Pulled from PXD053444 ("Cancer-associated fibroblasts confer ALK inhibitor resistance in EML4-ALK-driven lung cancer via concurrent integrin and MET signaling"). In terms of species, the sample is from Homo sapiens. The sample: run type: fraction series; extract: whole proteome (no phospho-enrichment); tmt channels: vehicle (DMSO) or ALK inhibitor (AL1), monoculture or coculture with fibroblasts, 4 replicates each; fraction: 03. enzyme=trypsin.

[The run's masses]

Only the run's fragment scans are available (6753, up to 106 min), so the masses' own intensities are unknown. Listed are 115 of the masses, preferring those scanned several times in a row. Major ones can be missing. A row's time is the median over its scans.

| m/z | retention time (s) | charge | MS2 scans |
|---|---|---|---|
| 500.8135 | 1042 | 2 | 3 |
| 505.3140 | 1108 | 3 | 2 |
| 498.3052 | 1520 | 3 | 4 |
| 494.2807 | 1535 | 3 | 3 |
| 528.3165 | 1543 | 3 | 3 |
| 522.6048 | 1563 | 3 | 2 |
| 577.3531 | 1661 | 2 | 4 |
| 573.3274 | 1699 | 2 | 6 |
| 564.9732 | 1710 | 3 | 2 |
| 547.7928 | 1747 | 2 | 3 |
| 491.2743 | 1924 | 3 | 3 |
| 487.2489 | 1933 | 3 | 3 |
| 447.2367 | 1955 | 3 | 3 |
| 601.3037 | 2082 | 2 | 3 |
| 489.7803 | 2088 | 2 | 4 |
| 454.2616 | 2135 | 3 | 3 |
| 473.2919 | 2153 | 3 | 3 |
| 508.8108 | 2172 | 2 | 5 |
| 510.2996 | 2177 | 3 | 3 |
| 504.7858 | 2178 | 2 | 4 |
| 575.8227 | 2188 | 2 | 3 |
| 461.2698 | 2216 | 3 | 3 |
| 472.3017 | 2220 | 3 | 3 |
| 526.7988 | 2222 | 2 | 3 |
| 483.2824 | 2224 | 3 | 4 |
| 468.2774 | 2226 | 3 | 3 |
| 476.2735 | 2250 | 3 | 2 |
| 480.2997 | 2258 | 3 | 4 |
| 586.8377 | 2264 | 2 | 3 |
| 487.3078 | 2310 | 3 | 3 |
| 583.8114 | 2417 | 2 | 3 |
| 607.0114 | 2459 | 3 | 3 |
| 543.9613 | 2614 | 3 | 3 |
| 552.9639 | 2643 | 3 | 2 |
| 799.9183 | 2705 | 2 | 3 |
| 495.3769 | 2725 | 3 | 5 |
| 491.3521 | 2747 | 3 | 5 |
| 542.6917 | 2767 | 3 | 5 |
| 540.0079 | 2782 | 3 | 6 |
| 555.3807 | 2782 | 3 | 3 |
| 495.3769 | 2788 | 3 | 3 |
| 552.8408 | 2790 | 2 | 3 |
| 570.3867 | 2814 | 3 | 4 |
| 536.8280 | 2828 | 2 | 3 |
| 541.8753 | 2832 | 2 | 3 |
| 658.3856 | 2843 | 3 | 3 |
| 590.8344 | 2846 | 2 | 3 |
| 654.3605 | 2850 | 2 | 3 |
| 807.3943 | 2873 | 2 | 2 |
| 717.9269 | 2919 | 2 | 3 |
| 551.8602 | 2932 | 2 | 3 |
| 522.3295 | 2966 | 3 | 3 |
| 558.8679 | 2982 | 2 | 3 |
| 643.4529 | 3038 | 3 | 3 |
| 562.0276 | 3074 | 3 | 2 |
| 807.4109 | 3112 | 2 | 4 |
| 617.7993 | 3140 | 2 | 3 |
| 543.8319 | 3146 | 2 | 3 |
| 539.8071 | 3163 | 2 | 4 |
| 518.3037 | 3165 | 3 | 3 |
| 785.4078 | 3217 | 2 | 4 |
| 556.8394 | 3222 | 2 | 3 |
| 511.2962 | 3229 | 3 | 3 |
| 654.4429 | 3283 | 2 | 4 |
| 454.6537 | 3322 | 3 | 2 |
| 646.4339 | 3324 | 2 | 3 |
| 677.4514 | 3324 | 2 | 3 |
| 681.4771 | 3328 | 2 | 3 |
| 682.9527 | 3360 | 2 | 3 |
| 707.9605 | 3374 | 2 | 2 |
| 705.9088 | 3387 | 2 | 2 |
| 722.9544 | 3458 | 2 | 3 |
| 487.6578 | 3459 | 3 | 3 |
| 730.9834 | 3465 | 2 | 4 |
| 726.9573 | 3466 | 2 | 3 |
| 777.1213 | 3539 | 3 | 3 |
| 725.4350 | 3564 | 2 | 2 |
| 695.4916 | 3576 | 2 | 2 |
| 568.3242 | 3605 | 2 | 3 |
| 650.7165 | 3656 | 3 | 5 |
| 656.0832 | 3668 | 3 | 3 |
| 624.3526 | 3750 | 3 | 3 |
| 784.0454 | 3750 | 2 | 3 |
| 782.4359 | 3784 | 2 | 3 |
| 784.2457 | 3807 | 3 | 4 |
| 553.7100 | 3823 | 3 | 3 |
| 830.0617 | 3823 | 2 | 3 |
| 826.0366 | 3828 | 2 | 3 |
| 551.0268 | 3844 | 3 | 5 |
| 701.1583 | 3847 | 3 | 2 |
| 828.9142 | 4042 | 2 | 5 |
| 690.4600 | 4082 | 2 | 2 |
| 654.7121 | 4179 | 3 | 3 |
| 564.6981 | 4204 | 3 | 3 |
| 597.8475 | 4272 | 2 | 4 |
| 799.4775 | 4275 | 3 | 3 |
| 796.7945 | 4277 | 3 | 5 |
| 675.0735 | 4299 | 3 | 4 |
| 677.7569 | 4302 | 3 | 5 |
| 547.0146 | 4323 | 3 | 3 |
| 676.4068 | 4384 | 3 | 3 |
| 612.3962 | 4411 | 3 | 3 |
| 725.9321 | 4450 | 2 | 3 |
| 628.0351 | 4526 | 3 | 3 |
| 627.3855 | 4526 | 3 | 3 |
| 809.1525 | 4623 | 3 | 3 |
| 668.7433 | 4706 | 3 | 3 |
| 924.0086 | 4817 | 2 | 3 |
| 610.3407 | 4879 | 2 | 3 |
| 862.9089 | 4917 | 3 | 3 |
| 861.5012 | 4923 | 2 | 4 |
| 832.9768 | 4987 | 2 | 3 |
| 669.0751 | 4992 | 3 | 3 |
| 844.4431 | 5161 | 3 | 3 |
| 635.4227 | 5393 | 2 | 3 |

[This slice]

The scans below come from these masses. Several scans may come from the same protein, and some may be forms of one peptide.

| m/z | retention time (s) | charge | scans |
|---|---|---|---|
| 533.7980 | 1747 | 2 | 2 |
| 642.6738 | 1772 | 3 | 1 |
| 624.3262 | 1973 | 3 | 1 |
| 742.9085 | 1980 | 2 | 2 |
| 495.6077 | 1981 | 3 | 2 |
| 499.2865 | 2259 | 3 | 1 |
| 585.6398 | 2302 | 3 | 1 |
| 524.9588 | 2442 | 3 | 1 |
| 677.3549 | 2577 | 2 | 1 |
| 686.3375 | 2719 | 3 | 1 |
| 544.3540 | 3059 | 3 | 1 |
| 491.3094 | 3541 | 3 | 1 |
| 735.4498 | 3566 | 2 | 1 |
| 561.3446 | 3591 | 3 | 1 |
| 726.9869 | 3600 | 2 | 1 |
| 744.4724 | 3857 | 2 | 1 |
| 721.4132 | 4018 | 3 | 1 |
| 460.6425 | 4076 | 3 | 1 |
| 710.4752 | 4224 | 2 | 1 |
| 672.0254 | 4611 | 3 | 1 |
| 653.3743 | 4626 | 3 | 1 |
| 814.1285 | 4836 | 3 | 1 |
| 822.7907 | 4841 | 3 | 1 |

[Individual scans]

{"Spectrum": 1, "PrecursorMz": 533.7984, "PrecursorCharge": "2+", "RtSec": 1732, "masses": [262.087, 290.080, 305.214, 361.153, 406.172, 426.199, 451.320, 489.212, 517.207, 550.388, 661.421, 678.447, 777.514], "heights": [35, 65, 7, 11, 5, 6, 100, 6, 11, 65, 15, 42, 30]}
Annotation:
- 305.214: tag ion
- 451.320: y1
- 489.212: a5
- 517.207: b5
- 550.388: y2
- 661.421: y3-17
- 678.447: y3
Likeliest peptide: (ac)-MGGTQVK(tmtpro) (prob. 98%)
From: Isoform 2 of Dixin (DIXDC1, Q155Q3-2)

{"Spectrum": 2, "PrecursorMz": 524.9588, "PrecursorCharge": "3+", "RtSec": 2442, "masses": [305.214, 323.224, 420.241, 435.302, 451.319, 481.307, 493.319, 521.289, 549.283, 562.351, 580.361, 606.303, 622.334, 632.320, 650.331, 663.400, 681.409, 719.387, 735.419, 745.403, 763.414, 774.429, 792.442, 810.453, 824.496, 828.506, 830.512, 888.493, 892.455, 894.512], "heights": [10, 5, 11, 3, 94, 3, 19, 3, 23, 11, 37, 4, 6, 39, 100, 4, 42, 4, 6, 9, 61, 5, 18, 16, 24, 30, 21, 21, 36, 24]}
Annotation:
- 305.214: tag ion
- 420.241: b1
- 451.319: y1
- 521.289: a2
- 549.283: b2
- 562.351: y2-18
- 580.361: y2
- 622.334: a3
- 632.320: b3-18
- 650.331: b3
- 663.400: y3-18
- 681.409: y3
- 735.419: a4
- 745.403: b4-18
- 763.414: b4
- 792.442: y4-18
- 810.453: y4
- 892.455: b5
Likeliest peptide: (tmtpro)-DETLETEK(tmtpro) (prob. 99%)
From: Alpha-centractin (ACTR1A, P61163)

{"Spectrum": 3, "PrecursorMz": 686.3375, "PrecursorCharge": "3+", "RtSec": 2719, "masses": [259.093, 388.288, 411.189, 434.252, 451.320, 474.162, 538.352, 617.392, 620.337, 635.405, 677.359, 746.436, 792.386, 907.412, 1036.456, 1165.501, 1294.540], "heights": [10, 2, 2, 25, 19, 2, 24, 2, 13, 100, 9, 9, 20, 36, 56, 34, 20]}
Annotation:
- 259.093: int. EE
- 451.320: y1
- 474.162: int. WGDD
- 538.352: y2
- 617.392: y3-18
- 620.337: b2
- 635.405: y3
- 677.359: b3
- 746.436: y4-17
- 792.386: b4
- 907.412: b5
- 1036.456: b6
- 1165.501: b7
- 1294.540: b8
Likeliest peptide: (tmtpro)-EWGDDEEEQPSK(tmtpro) (prob. 99%)
From: Spliceosome associated factor 3, U4/U6 recycling protein (SART3, Q15020)

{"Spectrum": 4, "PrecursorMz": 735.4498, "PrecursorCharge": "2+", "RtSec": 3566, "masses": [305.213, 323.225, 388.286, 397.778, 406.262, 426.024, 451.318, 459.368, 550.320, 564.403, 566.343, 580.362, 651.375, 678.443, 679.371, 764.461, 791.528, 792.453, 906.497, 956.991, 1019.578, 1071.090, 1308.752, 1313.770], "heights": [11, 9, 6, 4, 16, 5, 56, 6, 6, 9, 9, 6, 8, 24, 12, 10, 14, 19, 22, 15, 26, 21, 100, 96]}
Annotation:
- 305.213: tag ion
- 406.262: b1
- 451.318: y1
- 564.403: y2
- 651.375: a3
- 678.443: y3
- 679.371: b3
- 764.461: a4
- 791.528: y4
- 792.453: b4
- 906.497: b5
- 1019.578: b6
Likeliest peptide: (tmtpro)-TSWINLK(tmtpro) (prob. 98%)
From: Utrophin (UTRN, P46939)

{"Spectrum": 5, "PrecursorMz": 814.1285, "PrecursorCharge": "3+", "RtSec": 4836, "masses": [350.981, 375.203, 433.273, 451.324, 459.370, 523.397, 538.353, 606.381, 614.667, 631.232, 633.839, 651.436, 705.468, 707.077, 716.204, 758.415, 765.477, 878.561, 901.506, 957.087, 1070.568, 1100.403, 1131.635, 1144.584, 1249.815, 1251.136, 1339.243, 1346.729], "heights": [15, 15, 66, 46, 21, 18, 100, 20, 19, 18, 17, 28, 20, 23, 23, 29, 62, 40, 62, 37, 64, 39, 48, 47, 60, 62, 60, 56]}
Annotation:
- 375.203: int. NFL
- 433.273: b1
- 451.324: y1
- 538.353: y2
- 651.436: y3
- 765.477: y4
- 878.561: y5
- 901.506: b6
- 1144.584: b8
Likeliest peptide: (tmtpro)-QPNSGIENFLASLNISK(tmtpro) (prob. 99%)
From: 5'-3' exoribonuclease 1 (XRN1, Q8IZH2)

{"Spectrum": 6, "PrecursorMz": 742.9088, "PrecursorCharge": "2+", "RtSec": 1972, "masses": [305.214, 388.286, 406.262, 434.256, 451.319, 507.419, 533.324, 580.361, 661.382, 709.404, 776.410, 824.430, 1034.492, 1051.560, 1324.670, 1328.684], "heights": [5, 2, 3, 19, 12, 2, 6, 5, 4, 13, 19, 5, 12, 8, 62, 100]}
Annotation:
- 305.214: tag ion
- 406.262: a1
- 434.256: b1
- 451.319: y1
- 533.324: b2
- 580.361: y2
- 661.382: b3
- 709.404: y3
- 776.410: b4
- 824.430: y4
- 1034.492: b6
- 1051.560: y6
Likeliest peptide: (tmtpro)-EVQDEEK(tmtpro) (prob. 99%)
From: NAD(P)H dehydrogenase [quinone] 1 (NQO1, P15559)

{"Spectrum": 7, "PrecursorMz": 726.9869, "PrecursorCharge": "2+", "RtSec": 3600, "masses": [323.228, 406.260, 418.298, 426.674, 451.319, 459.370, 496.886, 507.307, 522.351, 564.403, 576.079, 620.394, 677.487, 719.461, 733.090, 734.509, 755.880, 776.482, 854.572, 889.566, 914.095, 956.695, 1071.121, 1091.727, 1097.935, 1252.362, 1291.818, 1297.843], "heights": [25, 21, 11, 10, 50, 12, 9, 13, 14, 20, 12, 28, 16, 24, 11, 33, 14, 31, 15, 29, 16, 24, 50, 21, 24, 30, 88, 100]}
Annotation:
- 406.260: b1
- 451.319: y1
- 507.307: b2
- 564.403: y2
- 620.394: b3
- 677.487: y3
- 719.461: b4
- 734.509: y4
- 776.482: b5
- 889.566: b6
Likeliest peptide: (tmtpro)-TTLVGIIK(tmtpro) (prob. 99%)
From: WASH complex subunit 5 (WASHC5, Q12768)

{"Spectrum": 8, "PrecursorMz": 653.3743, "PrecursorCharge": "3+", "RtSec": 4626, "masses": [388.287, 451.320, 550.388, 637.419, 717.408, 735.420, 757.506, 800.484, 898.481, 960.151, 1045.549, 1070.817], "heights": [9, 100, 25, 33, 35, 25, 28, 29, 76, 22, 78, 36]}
Annotation:
- 451.320: y1
- 550.388: y2
- 637.419: y3
- 717.408: b4-18
- 735.420: b4
- 800.484: y4
- 898.481: b5
- 1045.549: b6
Likeliest peptide: (tmtpro)-DTLTYFIYSVK(tmtpro) (prob. 99%)
From: Histone deacetylase complex subunit SAP30 (SAP30, O75446)

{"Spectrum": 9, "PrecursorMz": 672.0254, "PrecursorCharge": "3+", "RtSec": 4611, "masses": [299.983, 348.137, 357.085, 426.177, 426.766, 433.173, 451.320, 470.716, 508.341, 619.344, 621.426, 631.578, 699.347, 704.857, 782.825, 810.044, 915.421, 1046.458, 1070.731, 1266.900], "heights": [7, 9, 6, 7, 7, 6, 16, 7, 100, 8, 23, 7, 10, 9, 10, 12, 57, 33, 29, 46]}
Annotation:
- 451.320: y1
- 508.341: y2
- 621.426: y3
- 699.347: b3
- 915.421: b5
- 1046.458: b6
Likeliest peptide: (tmtpro)-C(cam)YADTMFSLLGK(tmtpro) (prob. 99%)
From: Thiopurine S-methyltransferase (TPMT, P51580)

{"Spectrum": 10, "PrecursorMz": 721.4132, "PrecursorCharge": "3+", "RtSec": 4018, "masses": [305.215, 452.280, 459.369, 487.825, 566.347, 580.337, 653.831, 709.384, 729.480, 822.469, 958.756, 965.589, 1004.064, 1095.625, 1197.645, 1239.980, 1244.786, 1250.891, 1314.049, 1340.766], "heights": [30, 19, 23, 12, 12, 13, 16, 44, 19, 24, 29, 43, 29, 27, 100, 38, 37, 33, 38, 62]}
Annotation:
- 305.215: tag ion
- 452.280: b1
- 580.337: b2
- 709.384: b3
- 822.469: b4
- 965.589: y5
- 1197.645: b7
- 1340.766: y8
Likeliest peptide: (tmtpro)-FQELFVEPFNRK(tmtpro) (prob. 90%)
From: Neurobeachin-like protein 1 (NBEAL1, Q6ZS30)

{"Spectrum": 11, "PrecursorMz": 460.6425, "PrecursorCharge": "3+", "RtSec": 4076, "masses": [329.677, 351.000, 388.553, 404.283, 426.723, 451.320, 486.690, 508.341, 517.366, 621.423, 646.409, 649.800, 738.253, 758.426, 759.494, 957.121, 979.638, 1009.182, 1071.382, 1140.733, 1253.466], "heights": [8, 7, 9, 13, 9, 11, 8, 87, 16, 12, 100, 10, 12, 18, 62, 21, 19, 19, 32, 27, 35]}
Annotation:
- 404.283: b1
- 451.320: y1
- 508.341: y2
- 517.366: b2
- 621.423: y3
- 646.409: b3
- 759.494: b4
Likeliest peptide: (tmtpro)-VLEILGK(tmtpro) (prob. 99%)
From: Nicotinamide phosphoribosyltransferase (NAMPT, P43490)

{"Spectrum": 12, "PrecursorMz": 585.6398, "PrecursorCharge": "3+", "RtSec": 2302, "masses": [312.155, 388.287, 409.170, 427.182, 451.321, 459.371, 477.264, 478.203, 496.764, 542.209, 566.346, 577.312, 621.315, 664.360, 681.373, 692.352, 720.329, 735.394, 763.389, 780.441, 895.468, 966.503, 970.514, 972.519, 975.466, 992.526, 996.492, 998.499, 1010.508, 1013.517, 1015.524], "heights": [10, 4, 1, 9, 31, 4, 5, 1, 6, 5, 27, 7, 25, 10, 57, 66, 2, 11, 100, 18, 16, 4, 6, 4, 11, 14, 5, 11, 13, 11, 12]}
Annotation:
- 312.155: int. PDV
- 427.182: int. PDVD
- 451.321: y1
- 477.264: b2
- 496.764: y6^2
- 542.209: int. PDVDD
- 566.346: y2
- 621.315: b4
- 664.360: a5
- 681.373: y3
- 692.352: b5
- 735.394: a6
- 763.389: b6
- 780.441: y4
- 895.468: y5
- 975.466: b8
- 992.526: y6
Likeliest peptide: (tmtpro)-GDSGAAPDVDDK(tmtpro) (prob. 99%)
From: TP53-binding protein 1 (TP53BP1, Q12888)

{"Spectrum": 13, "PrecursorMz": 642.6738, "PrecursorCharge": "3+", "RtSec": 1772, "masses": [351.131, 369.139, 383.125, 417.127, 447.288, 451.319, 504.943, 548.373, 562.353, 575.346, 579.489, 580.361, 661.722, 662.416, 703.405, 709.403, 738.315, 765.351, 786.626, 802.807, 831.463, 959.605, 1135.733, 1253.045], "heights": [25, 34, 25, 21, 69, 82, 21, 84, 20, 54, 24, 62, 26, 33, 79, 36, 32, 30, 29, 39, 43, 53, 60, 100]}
Annotation:
- 447.288: b2
- 451.319: y1
- 562.353: y2-18
- 575.346: b3
- 580.361: y2
- 703.405: b4
- 709.403: y3
- 831.463: b5
Likeliest peptide: (tmtpro)-AAQQQEEQEEK(tmtpro) (prob. 99%)
From: Immunoglobulin-binding protein 1 (IGBP1, P78318)

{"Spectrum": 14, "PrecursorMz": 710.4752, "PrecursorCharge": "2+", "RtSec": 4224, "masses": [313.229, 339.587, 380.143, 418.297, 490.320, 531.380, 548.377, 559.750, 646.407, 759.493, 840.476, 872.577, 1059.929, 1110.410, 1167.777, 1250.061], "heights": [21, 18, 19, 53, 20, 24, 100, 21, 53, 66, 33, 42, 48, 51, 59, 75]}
Annotation:
- 418.297: b1
- 531.380: b2
- 548.377: y2
- 646.407: b3
- 759.493: b4
- 872.577: b5
Likeliest peptide: (tmtpro)-IIDLLPK(tmtpro) (prob. 50%); alternatively (tmtpro)-LLDLLPK(tmtpro) (prob. 50%)
The I/L forms fit the peaks equally well.
From: Carbonic anhydrase 4 (CA4, P22748) (or a close relative)

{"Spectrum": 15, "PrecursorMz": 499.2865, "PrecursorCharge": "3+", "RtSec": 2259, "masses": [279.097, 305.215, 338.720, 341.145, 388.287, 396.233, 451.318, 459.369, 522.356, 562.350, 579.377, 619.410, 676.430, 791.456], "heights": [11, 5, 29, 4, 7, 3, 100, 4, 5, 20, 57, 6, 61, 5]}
Annotation:
- 305.215: tag ion
- 338.720: y4^2
- 451.318: y1
- 522.356: y2
- 562.350: y3-17
- 579.377: y3
- 676.430: y4
Likeliest peptide: (tmtpro)-EASPMPGAK(tmtpro) (prob. 85%)
From: GON-4-like protein (GON4L, Q3T8J9)

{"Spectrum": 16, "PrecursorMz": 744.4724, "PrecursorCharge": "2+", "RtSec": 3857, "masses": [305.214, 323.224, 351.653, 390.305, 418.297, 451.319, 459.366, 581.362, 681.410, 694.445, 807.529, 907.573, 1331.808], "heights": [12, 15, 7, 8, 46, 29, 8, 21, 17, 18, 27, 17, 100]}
Annotation:
- 305.214: tag ion
- 390.305: a1
- 418.297: b1
- 451.319: y1
- 581.362: b2
- 681.410: y3
- 694.445: b3
- 807.529: b4
- 907.573: y5
Likeliest peptide: (tmtpro)-LYLLTEK(tmtpro) (prob. 99%)
From: Thiopurine S-methyltransferase (TPMT, P51580)

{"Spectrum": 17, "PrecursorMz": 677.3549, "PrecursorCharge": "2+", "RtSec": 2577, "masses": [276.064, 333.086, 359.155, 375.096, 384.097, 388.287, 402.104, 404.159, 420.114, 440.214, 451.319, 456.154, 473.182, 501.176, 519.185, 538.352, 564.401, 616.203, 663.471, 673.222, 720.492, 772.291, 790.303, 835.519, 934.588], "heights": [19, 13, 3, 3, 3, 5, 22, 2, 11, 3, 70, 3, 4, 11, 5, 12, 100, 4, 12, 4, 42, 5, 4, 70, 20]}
Annotation:
- 276.064: b2
- 333.086: b3
- 359.155: int. GSVD
- 402.104: b4-18
- 404.159: int. C(cam)GSV
- 420.114: b4
- 451.319: y1
- 501.176: b5-18
- 519.185: b5
- 564.401: y2
- 616.203: b6-18
- 663.471: y3
- 673.222: b7-18
- 720.492: y4
- 772.291: b8-18
- 790.303: b8
- 835.519: y5
- 934.588: y6
Likeliest peptide: DC(cam)GSVDGVIK(tmtpro) (prob. 99%)
From: NPC intracellular cholesterol transporter 2 (NPC2, P61916)

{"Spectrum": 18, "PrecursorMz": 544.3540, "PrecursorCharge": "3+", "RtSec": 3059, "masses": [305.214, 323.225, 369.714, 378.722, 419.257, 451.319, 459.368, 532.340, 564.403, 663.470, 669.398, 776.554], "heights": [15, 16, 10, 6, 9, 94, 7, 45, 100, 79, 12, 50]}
Annotation:
- 305.214: tag ion
- 369.714: b4-18^2
- 378.722: b4^2
- 419.257: b1
- 451.319: y1
- 532.340: b2
- 564.403: y2
- 663.470: y3
- 669.398: b3
- 776.554: y4
Likeliest peptide: (tmtpro)-NLHSVLVIK(tmtpro) (prob. 99%)
From: Ran-binding protein 6 (RANBP6, O60518)

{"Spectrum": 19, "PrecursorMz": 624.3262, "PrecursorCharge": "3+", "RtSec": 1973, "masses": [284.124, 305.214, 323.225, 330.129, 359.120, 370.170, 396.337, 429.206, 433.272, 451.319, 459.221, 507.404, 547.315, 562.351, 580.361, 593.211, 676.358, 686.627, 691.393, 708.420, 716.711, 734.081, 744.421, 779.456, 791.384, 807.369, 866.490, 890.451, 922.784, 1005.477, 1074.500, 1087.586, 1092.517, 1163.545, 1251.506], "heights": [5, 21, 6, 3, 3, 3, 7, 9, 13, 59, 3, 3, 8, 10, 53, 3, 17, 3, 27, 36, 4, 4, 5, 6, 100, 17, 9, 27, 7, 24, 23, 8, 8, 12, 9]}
Annotation:
- 305.214: tag ion
- 330.129: int. DVD
- 359.120: int. NED
- 433.272: b1
- 451.319: y1
- 547.315: b2
- 562.351: y2-18
- 580.361: y2
- 676.358: b3
- 691.393: y3-17
- 708.420: y3
- 779.456: y4
- 791.384: b4
- 866.490: y5
- 890.451: b5
- 1005.477: b6
- 1074.500: b7-18
- 1092.517: b7
- 1163.545: b8
Likeliest peptide: (tmtpro)-QNEDVDSAQEK(tmtpro) (prob. 99%)
From: CCR4-NOT transcription complex subunit 8 (CNOT8, Q9UFF9)

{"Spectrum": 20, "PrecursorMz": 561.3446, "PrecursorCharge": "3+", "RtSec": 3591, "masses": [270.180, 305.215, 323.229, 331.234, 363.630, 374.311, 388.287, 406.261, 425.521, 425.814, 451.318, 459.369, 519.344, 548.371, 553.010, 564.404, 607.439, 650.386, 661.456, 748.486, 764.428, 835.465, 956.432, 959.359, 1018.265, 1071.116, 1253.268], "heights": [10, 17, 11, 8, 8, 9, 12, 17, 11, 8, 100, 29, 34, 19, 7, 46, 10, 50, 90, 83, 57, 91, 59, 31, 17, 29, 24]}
Annotation:
- 305.215: tag ion
- 331.234: y3^2
- 406.261: b1
- 451.318: y1
- 519.344: b2
- 564.404: y2
- 650.386: b3
- 661.456: y3
- 748.486: y4
- 764.428: b4
- 835.465: b5
Likeliest peptide: (tmtpro)-TLMNAVSPLK(tmtpro) (prob. 99%)
From: WASH complex subunit 5 (WASHC5, Q12768)

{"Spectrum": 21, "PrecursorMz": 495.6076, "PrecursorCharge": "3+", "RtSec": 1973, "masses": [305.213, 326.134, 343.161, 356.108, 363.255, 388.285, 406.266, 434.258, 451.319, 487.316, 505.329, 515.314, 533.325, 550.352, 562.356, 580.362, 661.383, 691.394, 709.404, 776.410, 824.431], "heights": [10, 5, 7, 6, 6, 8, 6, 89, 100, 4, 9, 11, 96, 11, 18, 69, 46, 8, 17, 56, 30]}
Same neutral mass as scan 6, in a different charge state and at about the same time. Recurring here: that scan's b1, b2, b3, b4, y1, y2, y3 and y4.
Annotation:
- 305.213: tag ion
- 343.161: int. VQD
- 406.266: a1
- 434.258: b1
- 451.319: y1
- 505.329: a2
- 515.314: b2-18
- 533.325: b2
- 562.356: y2-18
- 580.362: y2
- 661.383: b3
- 691.394: y3-18
- 709.404: y3
- 776.410: b4
- 824.431: y4
Likeliest peptide: (tmtpro)-EVQDEEK(tmtpro) (prob. 99%)
From: NAD(P)H dehydrogenase [quinone] 1 (NQO1, P15559)

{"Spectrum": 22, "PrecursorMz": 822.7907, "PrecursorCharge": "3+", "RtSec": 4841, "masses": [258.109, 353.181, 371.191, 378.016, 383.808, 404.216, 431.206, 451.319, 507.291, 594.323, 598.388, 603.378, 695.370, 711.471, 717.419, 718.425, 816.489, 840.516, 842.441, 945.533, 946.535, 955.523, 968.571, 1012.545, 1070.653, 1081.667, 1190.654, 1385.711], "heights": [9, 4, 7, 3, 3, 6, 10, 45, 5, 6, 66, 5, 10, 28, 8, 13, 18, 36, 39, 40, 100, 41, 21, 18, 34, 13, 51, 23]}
Annotation:
- 258.109: int. QE
- 353.181: int. IQE-18
- 371.191: int. IQE
- 451.319: y1
- 594.323: b3
- 598.388: y2
- 695.370: b4
- 711.471: y3
- 840.516: y4
- 842.441: b5
- 955.523: b6
- 968.571: y5
- 1012.545: b7
- 1081.667: y6
- 1385.711: b11
Likeliest peptide: (tmtpro)-MSATFIGNSTAIQELFK(tmtpro) (prob. 45%); alternatively (tmtpro)-MASTFIGNSTAIQELFK(tmtpro) (prob. 35%); alternatively (tmtpro)-M(ox)AATFIGNSTAIQELFK(tmtpro) (prob. 5%)
Different peptides fit this precursor.
From: Tubulin beta-4B chain (TUBB4B, P68371) (or a close relative), if the peptide is right

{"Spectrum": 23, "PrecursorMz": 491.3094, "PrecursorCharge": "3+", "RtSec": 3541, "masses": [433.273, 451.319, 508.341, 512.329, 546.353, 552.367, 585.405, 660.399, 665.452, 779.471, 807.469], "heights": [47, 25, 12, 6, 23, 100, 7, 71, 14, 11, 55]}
Annotation:
- 433.273: b1
- 451.319: y1
- 546.353: b2
- 552.367: y2
- 660.399: b3
- 665.452: y3
- 779.471: a4
- 807.469: b4
Likeliest peptide: (tmtpro)-QLNFLTK(tmtpro) (prob. 99%)
From: Scaffold protein ILK (ILK, Q13418)

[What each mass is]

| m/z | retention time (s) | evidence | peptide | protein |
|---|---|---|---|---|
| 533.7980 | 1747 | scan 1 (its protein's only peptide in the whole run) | (ac)-MGGTQVK(tmtpro) | DIXDC1 (rests on one peptide) |
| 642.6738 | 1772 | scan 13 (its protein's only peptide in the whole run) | (tmtpro)-AAQQQEEQEEK(tmtpro) | IGBP1 (rests on one peptide) |
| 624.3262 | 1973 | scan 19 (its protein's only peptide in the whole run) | (tmtpro)-QNEDVDSAQEK(tmtpro) | CNOT8 (rests on one peptide) |
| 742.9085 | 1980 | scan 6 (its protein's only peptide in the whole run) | (tmtpro)-EVQDEEK(tmtpro) | NQO1 (rests on one peptide) |
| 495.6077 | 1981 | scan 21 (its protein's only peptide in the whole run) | (tmtpro)-EVQDEEK(tmtpro) | NQO1 (rests on one peptide) |
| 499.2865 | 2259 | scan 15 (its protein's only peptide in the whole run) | (tmtpro)-EASPMPGAK(tmtpro) | GON4L (rests on one peptide) |
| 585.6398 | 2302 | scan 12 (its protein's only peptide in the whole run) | (tmtpro)-GDSGAAPDVDDK(tmtpro) | TP53BP1 (rests on one peptide) |
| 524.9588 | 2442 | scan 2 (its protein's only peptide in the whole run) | (tmtpro)-DETLETEK(tmtpro) | ACTR1A (rests on one peptide) |
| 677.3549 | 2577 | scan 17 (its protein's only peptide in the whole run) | DC(cam)GSVDGVIK(tmtpro) | NPC2 (rests on one peptide) |
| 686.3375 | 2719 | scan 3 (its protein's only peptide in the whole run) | (tmtpro)-EWGDDEEEQPSK(tmtpro) | SART3 (rests on one peptide) |
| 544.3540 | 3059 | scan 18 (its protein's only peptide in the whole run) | (tmtpro)-NLHSVLVIK(tmtpro) | RANBP6 (rests on one peptide) |
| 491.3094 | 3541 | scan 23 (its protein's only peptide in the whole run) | (tmtpro)-QLNFLTK(tmtpro) | ILK (rests on one peptide) |
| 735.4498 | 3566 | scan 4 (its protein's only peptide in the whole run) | (tmtpro)-TSWINLK(tmtpro) | UTRN (rests on one peptide) |
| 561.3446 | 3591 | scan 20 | (tmtpro)-TLMNAVSPLK(tmtpro) | WASHC5 |
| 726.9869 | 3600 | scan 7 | (tmtpro)-TTLVGIIK(tmtpro) | WASHC5 |
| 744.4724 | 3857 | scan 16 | (tmtpro)-LYLLTEK(tmtpro) | TPMT |
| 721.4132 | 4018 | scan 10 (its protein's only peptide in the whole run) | (tmtpro)-FQELFVEPFNRK(tmtpro) | NBEAL1 (rests on one peptide) |
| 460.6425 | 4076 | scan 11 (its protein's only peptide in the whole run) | (tmtpro)-VLEILGK(tmtpro) | NAMPT (rests on one peptide) |
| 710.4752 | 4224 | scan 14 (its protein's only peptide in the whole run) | (tmtpro)-IIDLLPK(tmtpro) (I or L uncertain) | CA4 (or a close relative) (rests on one peptide) |
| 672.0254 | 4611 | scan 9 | (tmtpro)-C(cam)YADTMFSLLGK(tmtpro) | TPMT |
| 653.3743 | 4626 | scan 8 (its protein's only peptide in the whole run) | (tmtpro)-DTLTYFIYSVK(tmtpro) | SAP30 (rests on one peptide) |
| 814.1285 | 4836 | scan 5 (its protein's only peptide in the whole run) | (tmtpro)-QPNSGIENFLASLNISK(tmtpro) | XRN1 (rests on one peptide) |
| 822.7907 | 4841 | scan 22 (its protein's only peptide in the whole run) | (tmtpro)-MSATFIGNSTAIQELFK(tmtpro) (only a guess) | TUBB4B (or a close relative), if the peptide is right (rests on one peptide) |

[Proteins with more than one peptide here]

- Scans 7 and 20: 2 peptides of WASH complex subunit 5 (WASHC5, Q12768). These scans cover residues 692-699 and 911-920 of its 1159 residues.
- Scans 9 and 16: 2 peptides of Thiopurine S-methyltransferase (TPMT, P51580). These scans cover residues 165-176 and 239-245 of its 245 residues.